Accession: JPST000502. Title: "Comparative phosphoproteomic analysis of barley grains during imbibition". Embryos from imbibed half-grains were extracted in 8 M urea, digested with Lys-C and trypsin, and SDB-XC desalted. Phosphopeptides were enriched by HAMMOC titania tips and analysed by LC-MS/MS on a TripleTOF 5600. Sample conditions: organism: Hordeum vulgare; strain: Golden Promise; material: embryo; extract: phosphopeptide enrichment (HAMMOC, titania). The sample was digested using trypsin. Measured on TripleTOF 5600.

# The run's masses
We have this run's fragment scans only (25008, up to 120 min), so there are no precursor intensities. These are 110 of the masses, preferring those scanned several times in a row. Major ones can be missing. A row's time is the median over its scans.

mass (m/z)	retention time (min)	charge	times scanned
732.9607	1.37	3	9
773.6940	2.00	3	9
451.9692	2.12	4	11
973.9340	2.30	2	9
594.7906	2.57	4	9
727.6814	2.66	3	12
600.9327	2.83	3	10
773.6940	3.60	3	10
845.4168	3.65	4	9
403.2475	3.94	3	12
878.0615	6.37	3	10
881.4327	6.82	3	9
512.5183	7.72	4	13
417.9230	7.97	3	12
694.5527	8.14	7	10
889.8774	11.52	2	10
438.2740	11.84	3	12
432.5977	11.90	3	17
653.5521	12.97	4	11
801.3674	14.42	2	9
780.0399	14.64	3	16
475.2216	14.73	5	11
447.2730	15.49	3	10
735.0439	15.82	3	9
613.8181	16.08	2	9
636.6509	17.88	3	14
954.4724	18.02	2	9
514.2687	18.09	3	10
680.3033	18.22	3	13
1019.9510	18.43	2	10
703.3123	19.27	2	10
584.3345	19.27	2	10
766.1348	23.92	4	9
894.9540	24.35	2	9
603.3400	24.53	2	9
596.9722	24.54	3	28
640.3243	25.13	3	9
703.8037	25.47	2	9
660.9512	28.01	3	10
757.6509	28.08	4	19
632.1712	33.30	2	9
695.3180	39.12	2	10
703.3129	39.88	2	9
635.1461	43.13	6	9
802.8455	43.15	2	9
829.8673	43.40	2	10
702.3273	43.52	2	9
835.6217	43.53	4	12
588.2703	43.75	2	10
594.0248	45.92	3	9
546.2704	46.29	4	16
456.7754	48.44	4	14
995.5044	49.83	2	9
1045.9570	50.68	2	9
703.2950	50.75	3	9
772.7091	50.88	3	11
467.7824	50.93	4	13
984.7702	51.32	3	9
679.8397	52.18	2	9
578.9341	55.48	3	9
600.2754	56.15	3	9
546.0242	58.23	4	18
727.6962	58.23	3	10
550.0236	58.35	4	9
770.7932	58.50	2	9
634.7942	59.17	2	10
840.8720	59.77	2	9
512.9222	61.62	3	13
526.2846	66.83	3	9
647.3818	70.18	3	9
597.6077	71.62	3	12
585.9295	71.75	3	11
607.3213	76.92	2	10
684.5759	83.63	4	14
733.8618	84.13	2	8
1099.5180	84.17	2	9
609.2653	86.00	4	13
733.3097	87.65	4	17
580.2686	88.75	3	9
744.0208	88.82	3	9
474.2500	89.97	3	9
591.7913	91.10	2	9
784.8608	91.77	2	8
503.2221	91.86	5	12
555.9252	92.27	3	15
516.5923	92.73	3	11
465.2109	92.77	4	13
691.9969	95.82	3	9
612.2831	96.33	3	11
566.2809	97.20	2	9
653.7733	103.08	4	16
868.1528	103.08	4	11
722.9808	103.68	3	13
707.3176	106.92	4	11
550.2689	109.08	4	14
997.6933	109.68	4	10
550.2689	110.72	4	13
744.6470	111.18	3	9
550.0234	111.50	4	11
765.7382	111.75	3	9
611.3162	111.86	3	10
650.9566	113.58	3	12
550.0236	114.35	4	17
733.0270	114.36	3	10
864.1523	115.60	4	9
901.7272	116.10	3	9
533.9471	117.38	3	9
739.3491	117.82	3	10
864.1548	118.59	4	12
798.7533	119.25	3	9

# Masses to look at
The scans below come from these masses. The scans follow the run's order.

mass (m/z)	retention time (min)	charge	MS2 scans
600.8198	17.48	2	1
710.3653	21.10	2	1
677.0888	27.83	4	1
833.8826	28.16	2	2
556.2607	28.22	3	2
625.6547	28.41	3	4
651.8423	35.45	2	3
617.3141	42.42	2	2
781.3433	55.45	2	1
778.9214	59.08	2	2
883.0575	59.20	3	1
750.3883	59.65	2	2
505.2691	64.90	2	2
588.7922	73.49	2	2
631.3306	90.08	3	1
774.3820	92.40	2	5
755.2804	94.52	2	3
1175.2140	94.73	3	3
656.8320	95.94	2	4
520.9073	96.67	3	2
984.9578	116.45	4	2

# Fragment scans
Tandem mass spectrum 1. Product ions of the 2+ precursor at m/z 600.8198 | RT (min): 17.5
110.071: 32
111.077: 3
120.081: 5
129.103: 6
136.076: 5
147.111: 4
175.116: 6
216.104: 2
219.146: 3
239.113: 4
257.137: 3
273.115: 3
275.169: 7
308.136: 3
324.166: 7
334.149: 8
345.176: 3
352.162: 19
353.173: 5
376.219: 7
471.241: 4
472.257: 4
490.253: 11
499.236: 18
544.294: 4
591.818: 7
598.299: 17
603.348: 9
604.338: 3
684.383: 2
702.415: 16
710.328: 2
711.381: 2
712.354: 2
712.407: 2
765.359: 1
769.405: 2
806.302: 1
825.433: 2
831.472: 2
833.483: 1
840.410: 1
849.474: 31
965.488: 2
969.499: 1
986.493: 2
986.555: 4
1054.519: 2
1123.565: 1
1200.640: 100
Peak identities: 147.111 [y1 +K]; 275.169 [y3 +GA]; 376.219 [y4 +T]; 490.253 [y5 +N]; 603.348 [y6 +L]; 702.415 [y7 +V]; 849.474 [y8 +F]; 986.555 [y9 +H]; 544.294 [y10(2+) +T]; 352.162 [b3 +[Acetyl]-ATH]; 499.236 [b4 +F]; 598.299 [b5 +V]; 711.381 [b6 +L]; 825.433 [b7 +N]; 1054.519 [b10 +TGA]; 129.103 [y1-H2O]; 472.257 [y5-H2O]; 831.472 [y8-H2O]; 969.499 [y9-NH3]; 334.149 [b3-H2O]; 965.488 [b9-H2O]; 324.166 [a3]; 591.818 [prec-H2O(2+)]; 1200.640 [prec]; 239.113 [int. TH]; 110.071 [H immonium]; 120.081 [F immonium]
Sequence: [Acetyl]-ATHFVLNTGAK
Confidence: high, 99%

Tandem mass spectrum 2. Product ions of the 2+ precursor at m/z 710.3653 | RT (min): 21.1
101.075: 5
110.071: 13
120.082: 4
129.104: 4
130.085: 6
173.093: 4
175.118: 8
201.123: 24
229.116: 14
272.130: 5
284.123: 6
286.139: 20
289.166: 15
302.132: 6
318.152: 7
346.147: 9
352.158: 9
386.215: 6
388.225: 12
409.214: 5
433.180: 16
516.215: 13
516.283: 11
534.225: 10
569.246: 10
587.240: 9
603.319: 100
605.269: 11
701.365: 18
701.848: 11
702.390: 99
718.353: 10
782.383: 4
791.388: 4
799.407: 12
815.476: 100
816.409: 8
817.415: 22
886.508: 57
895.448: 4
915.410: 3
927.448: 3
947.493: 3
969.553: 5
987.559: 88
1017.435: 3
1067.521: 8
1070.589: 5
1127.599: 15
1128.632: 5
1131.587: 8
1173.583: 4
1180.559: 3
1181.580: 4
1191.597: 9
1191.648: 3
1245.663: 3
Peak identities: 175.118 [y1 +R]; 289.166 [y2 +N]; 388.225 [y3 +V]; 516.283 [y4 +Q]; 603.319 [y5 +S]; 702.390 [y6 +V]; 815.476 [y7 +L]; 886.508 [y8 +A]; 987.559 [y9 +T]; 1191.597 [y11 +GM[Oxidation]]; 229.116 [b2 +DL]; 286.139 [b3 +G]; 433.180 [b4 +M[Oxidation]]; 534.225 [b5 +T]; 605.269 [b6 +A]; 718.353 [b7 +L]; 817.415 [b8 +V]; 1131.587 [b11 +SQV]; 969.553 [y9-H2O]; 1070.589 [y10-CH4SO]; 1173.583 [y11-H2O]; 516.215 [b5-H2O]; 587.240 [b6-H2O]; 799.407 [b8-H2O]; 201.123 [a2]; 701.365 [prec-H2O(2+)]; 701.848 [prec-NH3(2+)]; 173.093 [int. TA]
Sequence: DLGM[Oxidation]TALVSQVNR
Confidence: high, 99%

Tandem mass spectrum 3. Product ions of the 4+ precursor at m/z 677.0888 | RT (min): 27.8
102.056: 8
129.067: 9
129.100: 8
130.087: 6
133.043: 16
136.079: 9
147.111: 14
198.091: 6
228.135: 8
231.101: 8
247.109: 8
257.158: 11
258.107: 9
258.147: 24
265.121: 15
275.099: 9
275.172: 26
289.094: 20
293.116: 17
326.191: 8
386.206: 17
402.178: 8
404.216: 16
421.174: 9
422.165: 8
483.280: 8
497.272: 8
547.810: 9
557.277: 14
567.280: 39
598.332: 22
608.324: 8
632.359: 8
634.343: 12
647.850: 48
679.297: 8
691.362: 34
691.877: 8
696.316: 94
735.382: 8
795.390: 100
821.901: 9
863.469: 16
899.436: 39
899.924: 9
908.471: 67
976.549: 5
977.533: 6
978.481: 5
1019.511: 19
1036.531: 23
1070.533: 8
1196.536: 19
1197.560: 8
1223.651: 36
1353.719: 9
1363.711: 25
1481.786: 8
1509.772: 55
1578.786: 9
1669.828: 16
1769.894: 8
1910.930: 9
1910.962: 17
Peak identities: 147.111 [y1 +K]; 275.172 [y2 +Q]; 404.216 [y3 +E]; 567.280 [y4 +Y]; 696.316 [y5 +E]; 795.390 [y6 +V]; 908.471 [y7 +L]; 1036.531 [y8 +Q]; 547.810 [b9(2+)]; 1223.651 [b10 +E]; 647.850 [b11(2+) +A]; 691.362 [b12(2+) +S]; 1509.772 [b13 +Q]; 1669.828 [b14 +C[Carbamidomethyl]]; 557.277 [b14(3+)]; 899.436 [b15(2+) +Q]; 1910.962 [b16 +L]; 130.087 [y1-NH3]; 258.147 [y2-NH3]; 386.206 [y3-H2O]; 679.297 [y5-NH3]; 1019.511 [y8-NH3]; 735.382 [b6-NH3]; 976.549 [b8-NH3]; 1363.711 [b12-H2O]; 1481.786 [a13]; 228.135 [int. QV]; 258.107 [int. EQ]; 265.121 [int. EY-CO]; 293.116 [int. EY]; 402.178 [int. C[Carbamidomethyl]QL]; 421.174 [int. YEQ]; 102.056 [E immonium]; 133.043 [C(cam) immonium]
Sequence: DRRPQVQITEASQC[Carbamidomethyl]QLVEYEQK
Confidence: high, 99%

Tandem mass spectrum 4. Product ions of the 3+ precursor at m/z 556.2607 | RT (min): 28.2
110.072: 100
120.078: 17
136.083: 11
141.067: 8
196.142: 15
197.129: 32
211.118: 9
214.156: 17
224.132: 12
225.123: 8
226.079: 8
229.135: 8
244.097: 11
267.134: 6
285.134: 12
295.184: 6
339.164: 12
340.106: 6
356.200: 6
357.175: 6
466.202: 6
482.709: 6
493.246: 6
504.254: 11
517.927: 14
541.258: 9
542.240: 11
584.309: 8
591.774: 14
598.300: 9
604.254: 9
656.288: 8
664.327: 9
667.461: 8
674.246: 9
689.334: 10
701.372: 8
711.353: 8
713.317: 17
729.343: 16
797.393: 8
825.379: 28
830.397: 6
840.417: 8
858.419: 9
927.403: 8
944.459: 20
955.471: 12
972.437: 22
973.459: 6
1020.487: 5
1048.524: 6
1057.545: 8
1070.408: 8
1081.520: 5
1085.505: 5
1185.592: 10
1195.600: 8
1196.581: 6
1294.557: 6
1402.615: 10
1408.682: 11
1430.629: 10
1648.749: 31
Peak identities: 689.334 [y6]; 542.240 [y9(2+) +RAS[Phospho]]; 591.774 [y10(2+) +V]; 713.317 [y12(2+) +NE]; 356.200 [b3 +QLN]; 584.309 [b5 +EV]; 656.288 [b11(2+)]; 493.246 [y9-H3PO4(2+)]; 664.327 [y12-H3PO4(2+)]; 225.123 [b2-NH3]; 1294.557 [b11-NH3]; 1430.629 [b12-H2O]; 214.156 [a2]; 110.072 [H immonium]
Sequence: QLNEVRAS[Phospho]GEFHIS
Confidence: medium, 70%
Other candidates: QLNEVRASGEFHIS[Phospho], very low, 20%
Too few site-determining ions to place the modification firmly.

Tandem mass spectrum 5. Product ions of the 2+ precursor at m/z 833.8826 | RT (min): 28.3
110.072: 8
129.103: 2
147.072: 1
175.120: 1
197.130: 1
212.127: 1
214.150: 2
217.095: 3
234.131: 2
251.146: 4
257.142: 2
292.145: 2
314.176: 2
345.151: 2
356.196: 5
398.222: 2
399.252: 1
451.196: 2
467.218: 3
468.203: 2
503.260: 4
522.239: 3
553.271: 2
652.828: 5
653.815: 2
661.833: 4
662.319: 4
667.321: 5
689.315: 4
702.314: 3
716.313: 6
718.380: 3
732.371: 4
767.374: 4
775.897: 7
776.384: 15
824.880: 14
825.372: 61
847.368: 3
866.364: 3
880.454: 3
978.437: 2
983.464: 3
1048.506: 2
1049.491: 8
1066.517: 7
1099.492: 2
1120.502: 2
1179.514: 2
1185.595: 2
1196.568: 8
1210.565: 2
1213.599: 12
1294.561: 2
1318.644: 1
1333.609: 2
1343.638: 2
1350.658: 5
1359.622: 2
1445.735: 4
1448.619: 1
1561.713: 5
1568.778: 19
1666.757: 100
Peak identities: 503.260 [y4]; 689.315 [y6 +GE]; 356.196 [b3 +QLN]; 978.437 [b8]; 1448.619 [b12]; 1561.713 [b13 +I]; 467.218 [b4-H2O]; 468.203 [b4-NH3]; 880.454 [b8-H3PO4]; 1066.517 [b10-H3PO4]; 1213.599 [b11-H3PO4]; 1294.561 [b11-NH3]; 1350.658 [b12-H3PO4]; 716.313 [b12-NH3(2+)]; 732.371 [b13-H3PO4(2+)]; 824.880 [prec-H2O(2+)]; 825.372 [prec-NH3(2+)]; 1666.757 [prec]; 110.072 [H immonium]
Sequence: QLNEVRAS[Phospho]GEFHIS
Confidence: fairly high, 90%

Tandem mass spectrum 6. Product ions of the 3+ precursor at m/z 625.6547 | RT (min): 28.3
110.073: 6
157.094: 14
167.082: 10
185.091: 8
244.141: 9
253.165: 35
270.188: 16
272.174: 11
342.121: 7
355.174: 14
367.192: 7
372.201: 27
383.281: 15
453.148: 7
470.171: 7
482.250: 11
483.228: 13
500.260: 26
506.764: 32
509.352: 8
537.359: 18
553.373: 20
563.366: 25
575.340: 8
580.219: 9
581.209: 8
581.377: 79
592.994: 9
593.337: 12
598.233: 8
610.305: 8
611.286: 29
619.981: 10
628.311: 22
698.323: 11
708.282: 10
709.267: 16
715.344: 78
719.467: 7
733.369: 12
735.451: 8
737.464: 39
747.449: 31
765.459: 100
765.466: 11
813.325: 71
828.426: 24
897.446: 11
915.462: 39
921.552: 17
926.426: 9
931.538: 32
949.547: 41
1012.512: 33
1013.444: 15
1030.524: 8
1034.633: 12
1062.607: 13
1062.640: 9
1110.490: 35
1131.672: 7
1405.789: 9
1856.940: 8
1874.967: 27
Peak identities: 342.121 [y2 +S[Phospho]R]; 470.171 [y3 +Q]; 598.233 [y4 +Q]; 813.325 [y6 +SQ]; 926.426 [y7 +L]; 1013.444 [y8 +S]; 1110.490 [y9 +P]; 698.323 [y12(2+) +TPS]; 270.188 [b2 +LR]; 383.281 [b3 +L]; 581.377 [b5 +PT]; 765.459 [b7 +PS]; 949.547 [b9 +PS]; 1062.640 [b10 +L]; 575.340 [b11(2+) +S]; 1405.789 [b13 +QQ]; 244.141 [y2-H3PO4]; 372.201 [y3-H3PO4]; 453.148 [y3-NH3]; 500.260 [y4-H3PO4]; 580.219 [y4-H2O]; 581.209 [y4-NH3]; 628.311 [y5-H3PO4]; 708.282 [y5-H2O]; 709.267 [y5-NH3]; 715.344 [y6-H3PO4]; 828.426 [y7-H3PO4]; 915.462 [y8-H3PO4]; 1012.512 [y9-H3PO4]; 506.764 [y9-H3PO4(2+)]; 253.165 [b2-NH3]; 563.366 [b5-H2O]; 747.449 [b7-H2O]; 931.538 [b9-H2O]; 1131.672 [b11-H2O]; 737.464 [a7]; 921.552 [a9]; 1034.633 [a10]; 592.994 [prec-H3PO4(3+)]; 619.981 [prec-NH3(3+)]; 167.082 [int. PS-H2O]; 185.091 [int. PS]
Sequence: LRLPTPSPSLSQQQS[Phospho]R
Confidence: high, 99%

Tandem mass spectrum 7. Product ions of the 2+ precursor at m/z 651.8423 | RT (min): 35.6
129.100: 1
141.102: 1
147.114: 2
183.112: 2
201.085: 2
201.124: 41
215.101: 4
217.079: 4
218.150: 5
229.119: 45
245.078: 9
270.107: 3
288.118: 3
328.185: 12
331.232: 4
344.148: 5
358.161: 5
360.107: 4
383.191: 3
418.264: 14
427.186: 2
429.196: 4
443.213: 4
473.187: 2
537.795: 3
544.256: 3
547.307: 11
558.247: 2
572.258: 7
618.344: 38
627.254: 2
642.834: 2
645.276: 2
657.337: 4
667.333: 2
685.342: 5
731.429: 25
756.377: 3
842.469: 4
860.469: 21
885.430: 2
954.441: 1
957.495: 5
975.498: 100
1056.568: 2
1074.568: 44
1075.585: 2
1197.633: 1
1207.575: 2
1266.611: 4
Peak identities: 147.114 [y1 +K]; 218.150 [y2 +A]; 331.232 [y3 +L]; 418.264 [y4 +S]; 547.307 [y5 +E]; 618.344 [y6 +A]; 731.429 [y7 +I]; 860.469 [y8 +E]; 975.498 [y9 +D]; 1074.568 [y10 +V]; 537.795 [y10(2+)]; 229.119 [b2 +DL]; 328.185 [b3 +V]; 443.213 [b4 +D]; 572.258 [b5 +E]; 685.342 [b6 +I]; 756.377 [b7 +A]; 885.430 [b8 +E]; 129.100 [y1-H2O]; 842.469 [y8-H2O]; 957.495 [y9-H2O]; 1056.568 [y10-H2O]; 667.333 [b6-H2O]; 954.441 [b9-H2O]; 201.124 [a2]; 642.834 [prec-H2O(2+)]; 201.085 [int. AE]; 215.101 [int. VD]; 245.078 [int. DE]; 270.107 [int. AES-H2O]; 288.118 [int. AES]; 344.148 [int. VDE]; 358.161 [int. DEI]; 429.196 [int. DEIA]
Sequence: DLVDEIAESLAK
Confidence: high, 99%

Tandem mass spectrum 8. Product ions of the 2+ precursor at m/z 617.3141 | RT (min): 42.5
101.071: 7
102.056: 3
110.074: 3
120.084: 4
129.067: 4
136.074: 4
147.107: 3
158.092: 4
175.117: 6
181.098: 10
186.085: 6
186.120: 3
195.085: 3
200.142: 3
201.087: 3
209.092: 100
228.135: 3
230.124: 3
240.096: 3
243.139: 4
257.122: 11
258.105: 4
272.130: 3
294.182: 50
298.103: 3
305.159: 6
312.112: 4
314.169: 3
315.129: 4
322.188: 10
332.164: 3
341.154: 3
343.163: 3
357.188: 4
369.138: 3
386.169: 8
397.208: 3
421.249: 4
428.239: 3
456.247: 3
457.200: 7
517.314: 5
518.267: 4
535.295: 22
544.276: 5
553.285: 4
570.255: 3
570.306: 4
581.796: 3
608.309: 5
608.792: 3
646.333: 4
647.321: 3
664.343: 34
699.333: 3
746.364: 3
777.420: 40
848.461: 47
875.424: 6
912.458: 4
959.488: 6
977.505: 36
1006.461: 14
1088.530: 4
Peak identities: 175.117 [y1 +R]; 322.188 [y2 +F]; 421.249 [y3 +V]; 535.295 [y4 +N]; 664.343 [y5 +E]; 777.420 [y6 +L]; 848.461 [y7 +A]; 977.505 [y8 +E]; 553.285 [y9(2+) +Q]; 581.796 [y10(2+) +G]; 129.067 [b2 +AG]; 257.122 [b3 +Q]; 386.169 [b4 +E]; 457.200 [b5 +A]; 699.333 [b7 +LE]; 912.458 [b9 +NV]; 158.092 [y1-NH3]; 305.159 [y2-NH3]; 518.267 [y4-NH3]; 646.333 [y5-H2O]; 647.321 [y5-NH3]; 959.488 [y8-H2O]; 1088.530 [y9-NH3]; 544.276 [y9-H2O(2+)]; 240.096 [b3-NH3]; 369.138 [b4-NH3]; 101.071 [a2]; 608.309 [prec-H2O(2+)]; 608.792 [prec-NH3(2+)]; 201.087 [int. EA]; 314.169 [int. EAL]; 315.129 [int. GQE]; 343.163 [int. ENV]; 456.247 [int. LENV]; 102.056 [E immonium]; 120.084 [F immonium]
Sequence: AGQEALENVFR
Confidence: high, 99%

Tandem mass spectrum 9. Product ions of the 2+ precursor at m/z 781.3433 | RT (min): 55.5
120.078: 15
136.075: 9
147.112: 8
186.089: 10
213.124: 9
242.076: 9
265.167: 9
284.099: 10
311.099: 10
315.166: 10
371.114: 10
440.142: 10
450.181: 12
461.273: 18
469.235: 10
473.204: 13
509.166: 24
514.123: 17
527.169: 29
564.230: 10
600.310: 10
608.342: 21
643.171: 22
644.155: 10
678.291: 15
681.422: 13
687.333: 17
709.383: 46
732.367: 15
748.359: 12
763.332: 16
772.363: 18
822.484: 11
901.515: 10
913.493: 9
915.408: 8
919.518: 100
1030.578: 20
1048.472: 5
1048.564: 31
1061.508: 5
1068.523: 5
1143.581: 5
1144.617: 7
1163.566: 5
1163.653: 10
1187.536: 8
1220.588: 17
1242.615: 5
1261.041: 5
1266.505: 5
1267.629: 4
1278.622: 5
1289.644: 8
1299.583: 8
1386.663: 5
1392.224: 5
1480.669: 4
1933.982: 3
Peak identities: 147.112 [y1 +K]; 461.273 [y4 +NSL]; 608.342 [y5 +F]; 709.383 [y6 +T]; 822.484 [y7 +L]; 919.518 [y8 +P]; 1048.564 [y9 +E]; 514.123 [b5]; 643.171 [b6 +E]; 901.515 [y8-H2O]; 1289.644 [y12-H3PO4]; 732.367 [prec-H3PO4(2+)]; 315.166 [int. NSL]; 120.078 [F immonium]
Sequence: SSS[Phospho]GDEPLTFNSLK
Confidence: low, 55%
Other candidates: SS[Phospho]SGDEPLTFNSLK, very low, 25%; S[Phospho]SSGDEPLTFNSLK, very low, 15%
Too few site-determining ions to place the modification firmly.

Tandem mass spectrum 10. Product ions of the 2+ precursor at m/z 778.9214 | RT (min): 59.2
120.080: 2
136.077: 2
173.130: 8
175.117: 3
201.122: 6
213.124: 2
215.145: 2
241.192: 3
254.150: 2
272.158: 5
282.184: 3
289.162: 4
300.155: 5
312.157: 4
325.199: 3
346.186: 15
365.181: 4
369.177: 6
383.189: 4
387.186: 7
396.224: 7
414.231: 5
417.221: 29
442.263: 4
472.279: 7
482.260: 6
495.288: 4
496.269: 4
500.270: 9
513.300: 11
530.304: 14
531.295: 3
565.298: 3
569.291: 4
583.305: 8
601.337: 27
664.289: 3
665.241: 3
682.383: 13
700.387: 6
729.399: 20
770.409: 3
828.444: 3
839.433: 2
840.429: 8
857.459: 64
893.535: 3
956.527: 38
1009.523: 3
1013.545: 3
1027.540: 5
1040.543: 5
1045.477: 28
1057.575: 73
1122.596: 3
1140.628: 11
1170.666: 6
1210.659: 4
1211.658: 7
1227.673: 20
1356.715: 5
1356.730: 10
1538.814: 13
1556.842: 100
Peak identities: 175.117 [y1 +R]; 289.162 [y2 +N]; 346.186 [y3 +G]; 417.221 [y4 +A]; 530.304 [y5 +L]; 601.337 [y6 +A]; 729.399 [y7 +Q]; 857.459 [y8 +Q]; 956.527 [y9 +V]; 1057.575 [y10 +T]; 1170.666 [y11 +L]; 1227.673 [y12 +G]; 1356.730 [y13 +E]; 201.122 [b2 +SL]; 387.186 [b4 +EG]; 500.270 [b5 +L]; 700.387 [b7 +TV]; 828.444 [b8 +Q]; 1027.540 [b10 +QA]; 1140.628 [b11 +L]; 1211.658 [b12 +A]; 840.429 [y8-NH3]; 1040.543 [y10-NH3]; 1210.659 [y12-NH3]; 312.157 [b3-H2O]; 369.177 [b4-H2O]; 482.260 [b5-H2O]; 583.305 [b6-H2O]; 682.383 [b7-H2O]; 1009.523 [b10-H2O]; 1122.596 [b11-H2O]; 173.130 [a2]; 472.279 [a5]; 770.409 [prec-NH3(2+)]; 1556.842 [prec]; 300.155 [int. LEG]; 442.263 [int. LTVQ]
Sequence: SLEGLTVQQALAGNR
Confidence: high, 99%
Apparently also in the isolation window: SLAAAVPLAVDGESSGN [z=2] - 272.158 [b3]; 513.300 [b6]; 665.241 [y7]; 1045.477 [y11]

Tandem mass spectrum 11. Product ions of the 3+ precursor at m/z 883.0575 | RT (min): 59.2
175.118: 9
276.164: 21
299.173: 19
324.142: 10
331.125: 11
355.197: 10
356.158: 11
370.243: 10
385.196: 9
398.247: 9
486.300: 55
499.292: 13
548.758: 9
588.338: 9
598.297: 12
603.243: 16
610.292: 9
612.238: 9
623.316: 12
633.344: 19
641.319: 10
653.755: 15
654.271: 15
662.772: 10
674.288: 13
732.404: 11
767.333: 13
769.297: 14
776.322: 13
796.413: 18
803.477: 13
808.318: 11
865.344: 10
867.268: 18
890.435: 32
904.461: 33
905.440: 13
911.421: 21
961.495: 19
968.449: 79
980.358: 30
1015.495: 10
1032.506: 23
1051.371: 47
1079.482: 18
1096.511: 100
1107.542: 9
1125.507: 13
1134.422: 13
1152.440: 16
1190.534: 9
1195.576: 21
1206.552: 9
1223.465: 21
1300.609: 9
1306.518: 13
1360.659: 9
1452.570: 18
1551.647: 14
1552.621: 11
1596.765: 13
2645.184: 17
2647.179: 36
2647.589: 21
Peak identities: 175.118 [y1 +R]; 276.164 [y2 +T]; 486.300 [y4 +PI]; 633.344 [y5 +M[Oxidation]]; 796.413 [y6 +Y]; 911.421 [y7 +D]; 968.449 [y8 +G]; 1096.511 [y9 +Q]; 548.758 [y9(2+)]; 1195.576 [y10 +V]; 598.297 [y10(2+)]; 1596.765 [y14]; 331.125 [b4]; 867.268 [b8]; 980.358 [b9 +L]; 1152.440 [b11 +AT]; 1223.465 [b12 +A]; 1452.570 [b14 +TQ]; 1551.647 [b15 +V]; 732.404 [y6-CH4SO]; 1032.506 [y9-CH4SO]; 1079.482 [y9-NH3]; 769.297 [b8-H3PO4]; 1134.422 [b11-H2O]; 1125.507 [b12-H3PO4]; 1306.518 [b13-H2O]
Sequence: AGDST[Phospho]PEELATATQVQGDYM[Oxidation]PITR
Confidence: fairly high, 95%

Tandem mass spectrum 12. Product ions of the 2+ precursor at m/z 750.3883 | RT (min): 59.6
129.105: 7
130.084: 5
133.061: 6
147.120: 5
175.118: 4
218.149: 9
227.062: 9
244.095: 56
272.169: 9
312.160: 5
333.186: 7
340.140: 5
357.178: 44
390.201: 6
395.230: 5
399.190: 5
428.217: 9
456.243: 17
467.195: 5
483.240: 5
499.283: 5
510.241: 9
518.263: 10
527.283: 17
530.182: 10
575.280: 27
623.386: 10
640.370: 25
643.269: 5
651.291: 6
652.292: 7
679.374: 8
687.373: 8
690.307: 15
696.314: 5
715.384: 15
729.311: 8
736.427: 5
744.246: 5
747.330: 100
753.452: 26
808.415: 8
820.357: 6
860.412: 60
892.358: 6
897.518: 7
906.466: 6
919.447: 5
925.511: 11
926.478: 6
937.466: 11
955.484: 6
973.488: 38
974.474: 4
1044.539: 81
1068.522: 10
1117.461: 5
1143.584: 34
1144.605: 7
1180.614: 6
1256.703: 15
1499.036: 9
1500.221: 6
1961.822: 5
Peak identities: 218.149 [y2 +AK]; 390.201 [y4 +GD]; 518.263 [y6 +GA]; 575.280 [y7 +G]; 690.307 [y8 +D]; 747.330 [y9 +G]; 860.412 [y10 +L]; 973.488 [y11 +I]; 1044.539 [y12 +A]; 1143.584 [y13 +V]; 1256.703 [y14 +L]; 244.095 [b2 +DQ]; 357.178 [b3 +L]; 456.243 [b4 +V]; 527.283 [b5 +A]; 640.370 [b6 +I]; 753.452 [b7 +L]; 925.511 [b9 +GD]; 729.311 [y9-H2O]; 955.484 [y11-H2O]; 227.062 [b2-NH3]; 736.427 [b7-NH3]
Sequence: DQLVAILGDGGAGDAK
Confidence: high, 99%

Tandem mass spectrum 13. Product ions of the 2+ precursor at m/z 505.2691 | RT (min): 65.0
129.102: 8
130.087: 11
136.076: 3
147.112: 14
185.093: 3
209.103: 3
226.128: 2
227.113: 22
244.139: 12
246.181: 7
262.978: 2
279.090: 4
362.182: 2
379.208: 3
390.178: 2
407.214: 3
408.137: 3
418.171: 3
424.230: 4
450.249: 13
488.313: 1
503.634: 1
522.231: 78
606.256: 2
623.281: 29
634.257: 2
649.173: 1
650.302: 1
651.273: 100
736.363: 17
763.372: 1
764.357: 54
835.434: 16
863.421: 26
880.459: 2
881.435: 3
Peak identities: 147.112 [y1 +K]; 246.181 [y2 +V]; 488.313 [y4 +EI]; 244.139 [b2 +SR]; 522.231 [b4 +YD]; 651.273 [b5 +E]; 764.357 [b6 +I]; 863.421 [b7 +V]; 129.102 [y1-H2O]; 130.087 [y1-NH3]; 226.128 [b2-H2O]; 227.113 [b2-NH3]; 390.178 [b3-NH3]; 634.257 [b5-NH3]; 379.208 [a3]; 623.281 [a5]; 736.363 [a6]; 835.434 [a7]; 408.137 [int. YDE]; 136.076 [Y immonium]
Sequence: SRYDEIVK
Confidence: high, 99%

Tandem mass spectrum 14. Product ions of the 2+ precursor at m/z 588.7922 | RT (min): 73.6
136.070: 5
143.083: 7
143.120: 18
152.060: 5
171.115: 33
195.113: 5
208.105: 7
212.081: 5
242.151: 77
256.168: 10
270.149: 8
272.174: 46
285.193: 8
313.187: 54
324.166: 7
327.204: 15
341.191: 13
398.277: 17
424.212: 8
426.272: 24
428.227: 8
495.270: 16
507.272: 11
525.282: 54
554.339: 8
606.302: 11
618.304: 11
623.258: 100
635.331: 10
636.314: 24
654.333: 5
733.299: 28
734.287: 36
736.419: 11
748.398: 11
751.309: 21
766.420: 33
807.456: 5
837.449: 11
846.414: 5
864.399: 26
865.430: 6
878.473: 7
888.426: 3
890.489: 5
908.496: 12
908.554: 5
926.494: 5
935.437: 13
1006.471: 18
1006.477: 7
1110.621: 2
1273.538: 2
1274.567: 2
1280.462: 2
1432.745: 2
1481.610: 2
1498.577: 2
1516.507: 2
Peak identities: 272.174 [y2 +PR]; 623.258 [y5 +PSS[Phospho]]; 751.309 [y6 +Q]; 864.399 [y7 +I]; 935.437 [y8 +A]; 1006.471 [y9 +A]; 171.115 [b2 +AV]; 242.151 [b3 +A]; 313.187 [b4 +A]; 426.272 [b5 +I]; 554.339 [b6 +Q]; 341.191 [y3-H3PO4]; 428.227 [y4-H3PO4]; 525.282 [y5-H3PO4]; 733.299 [y6-H2O]; 734.287 [y6-NH3]; 766.420 [y7-H3PO4]; 837.449 [y8-H3PO4]; 908.496 [y9-H3PO4]; 143.120 [a2]; 285.193 [a4]; 398.277 [a5]; 143.083 [int. AA]; 256.168 [int. AAI]
Sequence: AVAAIQPSS[Phospho]PR
Confidence: high, 98%

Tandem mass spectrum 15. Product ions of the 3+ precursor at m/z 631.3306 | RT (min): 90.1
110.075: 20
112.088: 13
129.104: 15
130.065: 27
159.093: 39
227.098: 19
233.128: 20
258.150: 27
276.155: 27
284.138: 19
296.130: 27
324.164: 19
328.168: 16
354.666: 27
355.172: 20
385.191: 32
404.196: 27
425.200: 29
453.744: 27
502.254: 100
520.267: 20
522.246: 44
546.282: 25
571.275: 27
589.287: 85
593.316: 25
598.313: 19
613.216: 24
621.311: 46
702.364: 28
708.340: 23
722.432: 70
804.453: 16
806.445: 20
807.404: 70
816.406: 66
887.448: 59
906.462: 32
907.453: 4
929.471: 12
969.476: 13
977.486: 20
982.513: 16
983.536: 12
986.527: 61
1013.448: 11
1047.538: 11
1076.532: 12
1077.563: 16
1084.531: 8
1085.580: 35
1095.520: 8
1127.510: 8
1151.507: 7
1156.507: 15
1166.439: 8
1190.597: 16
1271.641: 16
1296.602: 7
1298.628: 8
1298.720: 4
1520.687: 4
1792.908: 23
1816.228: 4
Peak identities: 276.155 [y2 +EK]; 502.254 [y4 +PE]; 589.287 [y5 +S]; 702.364 [y6 +I]; 816.406 [y7 +N]; 887.448 [y8 +A]; 986.527 [y9 +V]; 1085.580 [y10 +V]; 1271.641 [y11 +W]; 1792.908 [y15]; 621.311 [b5]; 807.404 [b6 +W]; 404.196 [b6(2+)]; 906.462 [b7 +V]; 1190.597 [b10 +VAN]; 129.104 [y1-H2O]; 571.275 [y5-H2O]; 969.476 [y9-NH3]; 593.316 [a5]; 284.138 [int. PW]; 522.246 [int. PWTH]; 159.093 [W immonium]
Sequence: VPWTHWVVANISPEEK
Confidence: high, 98%

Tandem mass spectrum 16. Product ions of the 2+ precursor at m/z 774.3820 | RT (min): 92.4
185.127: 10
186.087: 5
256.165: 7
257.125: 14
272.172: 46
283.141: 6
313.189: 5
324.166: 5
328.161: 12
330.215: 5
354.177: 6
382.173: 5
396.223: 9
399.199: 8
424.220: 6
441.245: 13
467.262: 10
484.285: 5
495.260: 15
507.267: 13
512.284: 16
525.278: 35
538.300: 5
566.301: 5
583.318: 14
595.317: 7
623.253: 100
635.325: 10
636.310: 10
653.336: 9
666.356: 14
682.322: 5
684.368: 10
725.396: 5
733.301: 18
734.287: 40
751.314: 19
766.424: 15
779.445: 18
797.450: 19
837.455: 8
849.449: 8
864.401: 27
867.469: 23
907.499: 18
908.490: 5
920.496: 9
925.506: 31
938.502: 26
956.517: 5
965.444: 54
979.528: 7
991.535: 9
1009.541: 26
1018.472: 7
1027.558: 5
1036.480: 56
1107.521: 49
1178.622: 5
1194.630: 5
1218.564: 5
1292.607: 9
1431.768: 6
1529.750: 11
Peak identities: 272.172 [y2 +PR]; 623.253 [y5 +PSS[Phospho]]; 751.314 [y6 +Q]; 864.401 [y7 +I]; 965.444 [y8 +T]; 1036.480 [y9 +A]; 1107.521 [y10 +A]; 1292.607 [y12 +GQ]; 682.322 [y13(2+) +A]; 185.127 [b2 +LA]; 256.165 [b3 +A]; 313.189 [b4 +G]; 441.245 [b5 +Q]; 512.284 [b6 +A]; 583.318 [b7 +A]; 684.368 [b8 +T]; 797.450 [b9 +I]; 925.506 [b10 +Q]; 525.278 [y5-H3PO4]; 653.336 [y6-H3PO4]; 733.301 [y6-H2O]; 734.287 [y6-NH3]; 766.424 [y7-H3PO4]; 867.469 [y8-H3PO4]; 938.502 [y9-H3PO4]; 1018.472 [y9-H2O]; 1009.541 [y10-H3PO4]; 1218.564 [y11-NH3]; 1194.630 [y12-H3PO4]; 424.220 [b5-NH3]; 495.260 [b6-NH3]; 666.356 [b8-H2O]; 779.445 [b9-H2O]; 907.499 [b10-H2O]; 908.490 [b10-NH3]; 1178.622 [b13-H3PO4]; 484.285 [a6]; 725.396 [prec-H3PO4(2+)]; 186.087 [int. GQ]; 257.125 [int. AGQ]; 328.161 [int. AAGQ]
Sequence: LAAGQAATIQPSS[Phospho]PR
Confidence: fairly high, 95%

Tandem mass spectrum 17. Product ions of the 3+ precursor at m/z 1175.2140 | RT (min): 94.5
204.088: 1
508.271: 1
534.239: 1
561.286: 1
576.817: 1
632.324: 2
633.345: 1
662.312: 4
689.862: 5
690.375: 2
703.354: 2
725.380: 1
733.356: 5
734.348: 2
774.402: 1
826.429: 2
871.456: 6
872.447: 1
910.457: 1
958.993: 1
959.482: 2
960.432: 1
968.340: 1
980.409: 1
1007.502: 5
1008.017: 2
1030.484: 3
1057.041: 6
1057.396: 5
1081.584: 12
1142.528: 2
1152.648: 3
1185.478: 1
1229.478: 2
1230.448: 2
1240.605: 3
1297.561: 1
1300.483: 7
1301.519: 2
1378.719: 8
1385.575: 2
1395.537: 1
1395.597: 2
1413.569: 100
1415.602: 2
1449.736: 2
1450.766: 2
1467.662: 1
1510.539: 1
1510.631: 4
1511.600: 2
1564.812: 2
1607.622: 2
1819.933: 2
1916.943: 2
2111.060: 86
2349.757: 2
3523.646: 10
Peak identities: 561.286 [y5]; 632.324 [y6 +A]; 703.354 [y7 +A]; 774.402 [y8 +A]; 871.456 [y9 +P]; 1081.584 [y11 +PL]; 1152.648 [y12 +A]; 576.817 [y12(2+)]; 1378.719 [y14 +PE]; 689.862 [y14(2+)]; 1449.736 [y15 +A]; 725.380 [y15(2+)]; 1564.812 [y16 +D]; 1819.933 [y19 +PAS]; 910.457 [y19(2+)]; 1916.943 [y20 +P]; 958.993 [y20(2+)]; 1007.502 [y21(2+) +P]; 2111.060 [y22 +P]; 534.239 [b5]; 1057.396 [b10]; 1300.483 [b13 +GDA]; 1413.569 [b14 +L]; 1510.631 [b15 +P]; 980.409 [b20(2+)]; 968.340 [b9-H2O]; 1395.537 [b14-H2O]; 1385.575 [a14]
Sequence: [Acetyl]-ADPAHSS[Phospho]PTAGDALPPPPASDAPEAPLPAAAADLDK
Confidence: medium, 70%
Other candidates: [Acetyl]-ADPAHS[Phospho]SPTAGDALPPPPASDAPEAPLPAAAADLDK, very low, 20%
Too few site-determining ions to place the modification firmly.

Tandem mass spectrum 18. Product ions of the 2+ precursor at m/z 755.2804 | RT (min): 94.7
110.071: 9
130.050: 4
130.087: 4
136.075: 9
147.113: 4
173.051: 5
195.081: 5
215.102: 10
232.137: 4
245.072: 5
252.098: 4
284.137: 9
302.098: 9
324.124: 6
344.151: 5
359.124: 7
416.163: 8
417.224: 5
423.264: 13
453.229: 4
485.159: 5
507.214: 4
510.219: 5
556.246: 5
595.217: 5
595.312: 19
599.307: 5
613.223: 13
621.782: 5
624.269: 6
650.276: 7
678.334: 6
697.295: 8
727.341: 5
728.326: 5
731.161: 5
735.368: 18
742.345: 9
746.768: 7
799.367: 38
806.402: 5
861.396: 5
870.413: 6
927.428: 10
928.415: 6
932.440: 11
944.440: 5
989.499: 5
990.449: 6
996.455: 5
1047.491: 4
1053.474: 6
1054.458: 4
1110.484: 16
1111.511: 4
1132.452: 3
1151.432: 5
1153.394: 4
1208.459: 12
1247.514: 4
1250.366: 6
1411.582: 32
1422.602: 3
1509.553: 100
Peak identities: 147.113 [y1 +K]; 423.264 [y3 +YL]; 595.312 [y5 +GD]; 742.345 [y6 +M[Oxidation]]; 799.367 [y7 +G]; 870.413 [y8 +A]; 927.428 [y9 +G]; 1151.432 [y11 +GS[Phospho]]; 1208.459 [y12 +G]; 302.098 [b3 +DGE]; 359.124 [b4 +G]; 1250.366 [b13]; 130.087 [y1-NH3]; 735.368 [y7-CH4SO]; 806.402 [y8-CH4SO]; 996.455 [y10-H3PO4]; 1053.474 [y11-H3PO4]; 1110.484 [y12-H3PO4]; 485.159 [b6-H3PO4]; 613.223 [b8-H3PO4]; 746.768 [prec-NH3(2+)]; 1509.553 [prec]; 136.075 [Y immonium]
Sequence: DGEGGS[Phospho]GAGM[Oxidation]GDYLK
Confidence: high, 99%

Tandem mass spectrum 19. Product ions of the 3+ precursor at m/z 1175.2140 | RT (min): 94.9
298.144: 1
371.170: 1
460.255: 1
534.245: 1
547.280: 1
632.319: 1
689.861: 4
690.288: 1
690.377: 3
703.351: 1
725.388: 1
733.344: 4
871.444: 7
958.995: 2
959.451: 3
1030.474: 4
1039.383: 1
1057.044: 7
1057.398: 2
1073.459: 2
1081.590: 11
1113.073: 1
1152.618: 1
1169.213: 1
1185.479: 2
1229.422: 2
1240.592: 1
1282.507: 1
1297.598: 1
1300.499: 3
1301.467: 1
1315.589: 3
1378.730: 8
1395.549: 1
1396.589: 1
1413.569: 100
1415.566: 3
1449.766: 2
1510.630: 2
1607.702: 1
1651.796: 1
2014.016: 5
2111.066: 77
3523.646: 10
Peak identities: 632.319 [y6]; 703.351 [y7 +A]; 871.444 [y9 +PA]; 1081.590 [y11 +PL]; 1152.618 [y12 +A]; 1378.730 [y14 +PE]; 689.861 [y14(2+)]; 1449.766 [y15 +A]; 725.388 [y15(2+)]; 1651.796 [y17 +SD]; 958.995 [y20(2+) +PPA]; 2014.016 [y21 +P]; 2111.066 [y22 +P]; 1057.398 [b10]; 1300.499 [b13 +GDA]; 1413.569 [b14 +L]; 1510.630 [b15 +P]; 1607.702 [b16 +P]; 1073.459 [b22(2+)]; 690.288 [b7-H3PO4]; 1039.383 [b10-H2O]; 1315.589 [b14-H3PO4]; 1395.549 [b14-H2O]; 298.144 [a3]; 1169.213 [prec-H2O(3+)]; 3523.646 [prec]; 460.255 [int. PPPPA]
Sequence: [Acetyl]-ADPAHSS[Phospho]PTAGDALPPPPASDAPEAPLPAAAADLDK
Confidence: medium, 70%
Other candidates: [Acetyl]-ADPAHS[Phospho]SPTAGDALPPPPASDAPEAPLPAAAADLDK, very low, 15%
Too few site-determining ions to place the modification firmly.

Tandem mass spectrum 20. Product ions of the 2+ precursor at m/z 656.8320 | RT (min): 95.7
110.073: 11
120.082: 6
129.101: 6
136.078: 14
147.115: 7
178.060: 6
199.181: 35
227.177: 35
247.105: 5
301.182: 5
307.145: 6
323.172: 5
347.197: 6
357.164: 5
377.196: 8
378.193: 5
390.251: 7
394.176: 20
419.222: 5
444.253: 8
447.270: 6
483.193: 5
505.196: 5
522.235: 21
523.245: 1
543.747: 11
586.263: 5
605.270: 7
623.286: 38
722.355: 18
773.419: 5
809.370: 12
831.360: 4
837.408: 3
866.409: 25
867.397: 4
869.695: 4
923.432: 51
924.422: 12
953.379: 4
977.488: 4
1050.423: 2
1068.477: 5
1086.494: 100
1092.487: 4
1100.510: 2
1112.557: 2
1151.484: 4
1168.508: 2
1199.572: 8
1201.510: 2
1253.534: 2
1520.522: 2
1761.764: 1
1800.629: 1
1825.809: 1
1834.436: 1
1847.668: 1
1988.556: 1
Peak identities: 147.115 [y1 +K]; 307.145 [y2 +C[Carbamidomethyl]]; 394.176 [y3 +S]; 522.235 [y5 +GA]; 623.286 [y6 +T]; 722.355 [y7 +V]; 866.409 [y9 +GS]; 923.432 [y10 +G]; 1086.494 [y11 +Y]; 543.747 [y11(2+)]; 1199.572 [y12 +I]; 227.177 [b2 +II]; 129.101 [y1-H2O]; 605.270 [y6-H2O]; 1068.477 [y11-H2O]; 773.419 [b8-H2O]; 199.181 [a2]; 136.078 [Y immonium]
Sequence: IIYGGSVTGASC[Carbamidomethyl]K
Confidence: high, 99%

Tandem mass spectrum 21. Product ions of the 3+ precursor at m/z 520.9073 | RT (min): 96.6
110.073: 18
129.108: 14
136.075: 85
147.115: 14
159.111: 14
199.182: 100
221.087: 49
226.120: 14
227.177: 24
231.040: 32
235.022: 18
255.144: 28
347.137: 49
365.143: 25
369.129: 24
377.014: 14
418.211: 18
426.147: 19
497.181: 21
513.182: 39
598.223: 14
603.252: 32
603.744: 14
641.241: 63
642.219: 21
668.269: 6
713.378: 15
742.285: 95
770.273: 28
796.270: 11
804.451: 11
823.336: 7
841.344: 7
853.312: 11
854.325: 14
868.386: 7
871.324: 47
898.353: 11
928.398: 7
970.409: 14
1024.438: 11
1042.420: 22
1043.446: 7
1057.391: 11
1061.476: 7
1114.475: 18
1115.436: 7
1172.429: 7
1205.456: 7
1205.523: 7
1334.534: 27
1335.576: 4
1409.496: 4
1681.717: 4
Against scan 20, this peptide measures about 248.05 Da heavier. The peaks in common include that scan's b2 and y1. Moved by the same mass: scan 20's y3 to 642.219, y5 to 770.273, y6 to 871.324, y7 to 970.409, y11 to 1334.534.
Peak identities: 147.115 [y1 +K]; 642.219 [y3 +SC[Glutathione]]; 770.273 [y5 +GA]; 871.324 [y6 +T]; 970.409 [y7 +V]; 1334.534 [y11]; 227.177 [b2 +II]; 853.312 [y6-H2O]; 199.182 [a2]; 365.143 [int. YGGS]; 136.075 [Y immonium]
Sequence: IIYGGSVTGASC[Glutathione]K
Confidence: fairly high, 90%

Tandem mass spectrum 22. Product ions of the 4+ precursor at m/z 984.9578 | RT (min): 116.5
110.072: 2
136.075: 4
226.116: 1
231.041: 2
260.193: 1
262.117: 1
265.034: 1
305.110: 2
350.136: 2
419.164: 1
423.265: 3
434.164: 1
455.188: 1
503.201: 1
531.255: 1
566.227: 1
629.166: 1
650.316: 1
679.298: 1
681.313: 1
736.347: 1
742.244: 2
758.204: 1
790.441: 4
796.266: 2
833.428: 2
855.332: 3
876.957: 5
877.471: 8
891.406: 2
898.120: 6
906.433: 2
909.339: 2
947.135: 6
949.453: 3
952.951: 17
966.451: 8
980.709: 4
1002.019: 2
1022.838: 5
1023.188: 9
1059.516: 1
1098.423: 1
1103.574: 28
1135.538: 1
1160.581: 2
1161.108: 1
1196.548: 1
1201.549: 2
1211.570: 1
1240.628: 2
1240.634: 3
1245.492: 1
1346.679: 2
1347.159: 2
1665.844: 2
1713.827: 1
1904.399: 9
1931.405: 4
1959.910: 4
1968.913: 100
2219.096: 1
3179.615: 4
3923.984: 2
Peak identities: 260.193 [y2 +LK]; 423.265 [y3 +Y]; 790.441 [y7]; 877.471 [y8 +S]; 1103.574 [y10 +PE]; 1240.634 [y11 +H]; 1665.844 [y16]; 833.428 [y16(2+)]; 876.957 [y17(2+) +S]; 1002.019 [y19(2+) +HI]; 1059.516 [y20(2+) +D]; 2219.096 [y21 +T]; 1160.581 [y22(2+) +T]; 1346.679 [y26(2+)]; 898.120 [y26(3+)]; 947.135 [y27(3+) +F]; 1022.838 [y29(3+) +LN]; 3179.615 [y30 +L]; 1196.548 [y31(3+) +C[Glutathione]]; 350.136 [b3 +DAY]; 758.204 [b4 +C[Glutathione]]; 1098.423 [b7 +LLN]; 1245.492 [b8 +F]; 980.709 [prec-NH3(4+)]; 1968.913 [prec(2+)]; 226.116 [int. PAG]; 434.164 [int. NFGD]; 455.188 [int. TTDH]; 531.255 [int. PAAQY]; 110.072 [H immonium]; 136.075 [Y immonium]
Sequence: DAYC[Glutathione]LLNFGDSITTDHISPAGSIHPESPAAQYLK
Confidence: medium, 80%

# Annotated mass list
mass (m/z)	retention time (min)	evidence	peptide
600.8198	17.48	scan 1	[Acetyl]-ATHFVLNTGAK
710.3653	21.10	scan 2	DLGM[Oxidation]TALVSQVNR
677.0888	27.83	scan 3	DRRPQVQITEASQC[Carbamidomethyl]QLVEYEQK
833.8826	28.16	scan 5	QLNEVRAS[Phospho]GEFHIS
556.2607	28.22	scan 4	QLNEVRAS[Phospho]GEFHIS (site uncertain)
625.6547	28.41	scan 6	LRLPTPSPSLSQQQS[Phospho]R
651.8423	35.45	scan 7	DLVDEIAESLAK
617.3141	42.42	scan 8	AGQEALENVFR
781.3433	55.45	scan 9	SSS[Phospho]GDEPLTFNSLK (site uncertain)
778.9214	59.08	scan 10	SLEGLTVQQALAGNR
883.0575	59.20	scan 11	AGDST[Phospho]PEELATATQVQGDYM[Oxidation]PITR
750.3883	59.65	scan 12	DQLVAILGDGGAGDAK
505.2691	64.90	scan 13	SRYDEIVK
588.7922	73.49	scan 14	AVAAIQPSS[Phospho]PR
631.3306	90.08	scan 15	VPWTHWVVANISPEEK
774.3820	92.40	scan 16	LAAGQAATIQPSS[Phospho]PR
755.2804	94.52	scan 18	DGEGGS[Phospho]GAGM[Oxidation]GDYLK
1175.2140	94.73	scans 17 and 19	[Acetyl]-ADPAHSS[Phospho]PTAGDALPPPPASDAPEAPLPAAAADLDK (site uncertain)
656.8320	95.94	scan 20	IIYGGSVTGASC[Carbamidomethyl]K
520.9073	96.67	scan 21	IIYGGSVTGASC[Glutathione]K
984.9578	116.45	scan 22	DAYC[Glutathione]LLNFGDSITTDHISPAGSIHPESPAAQYLK (uncertain)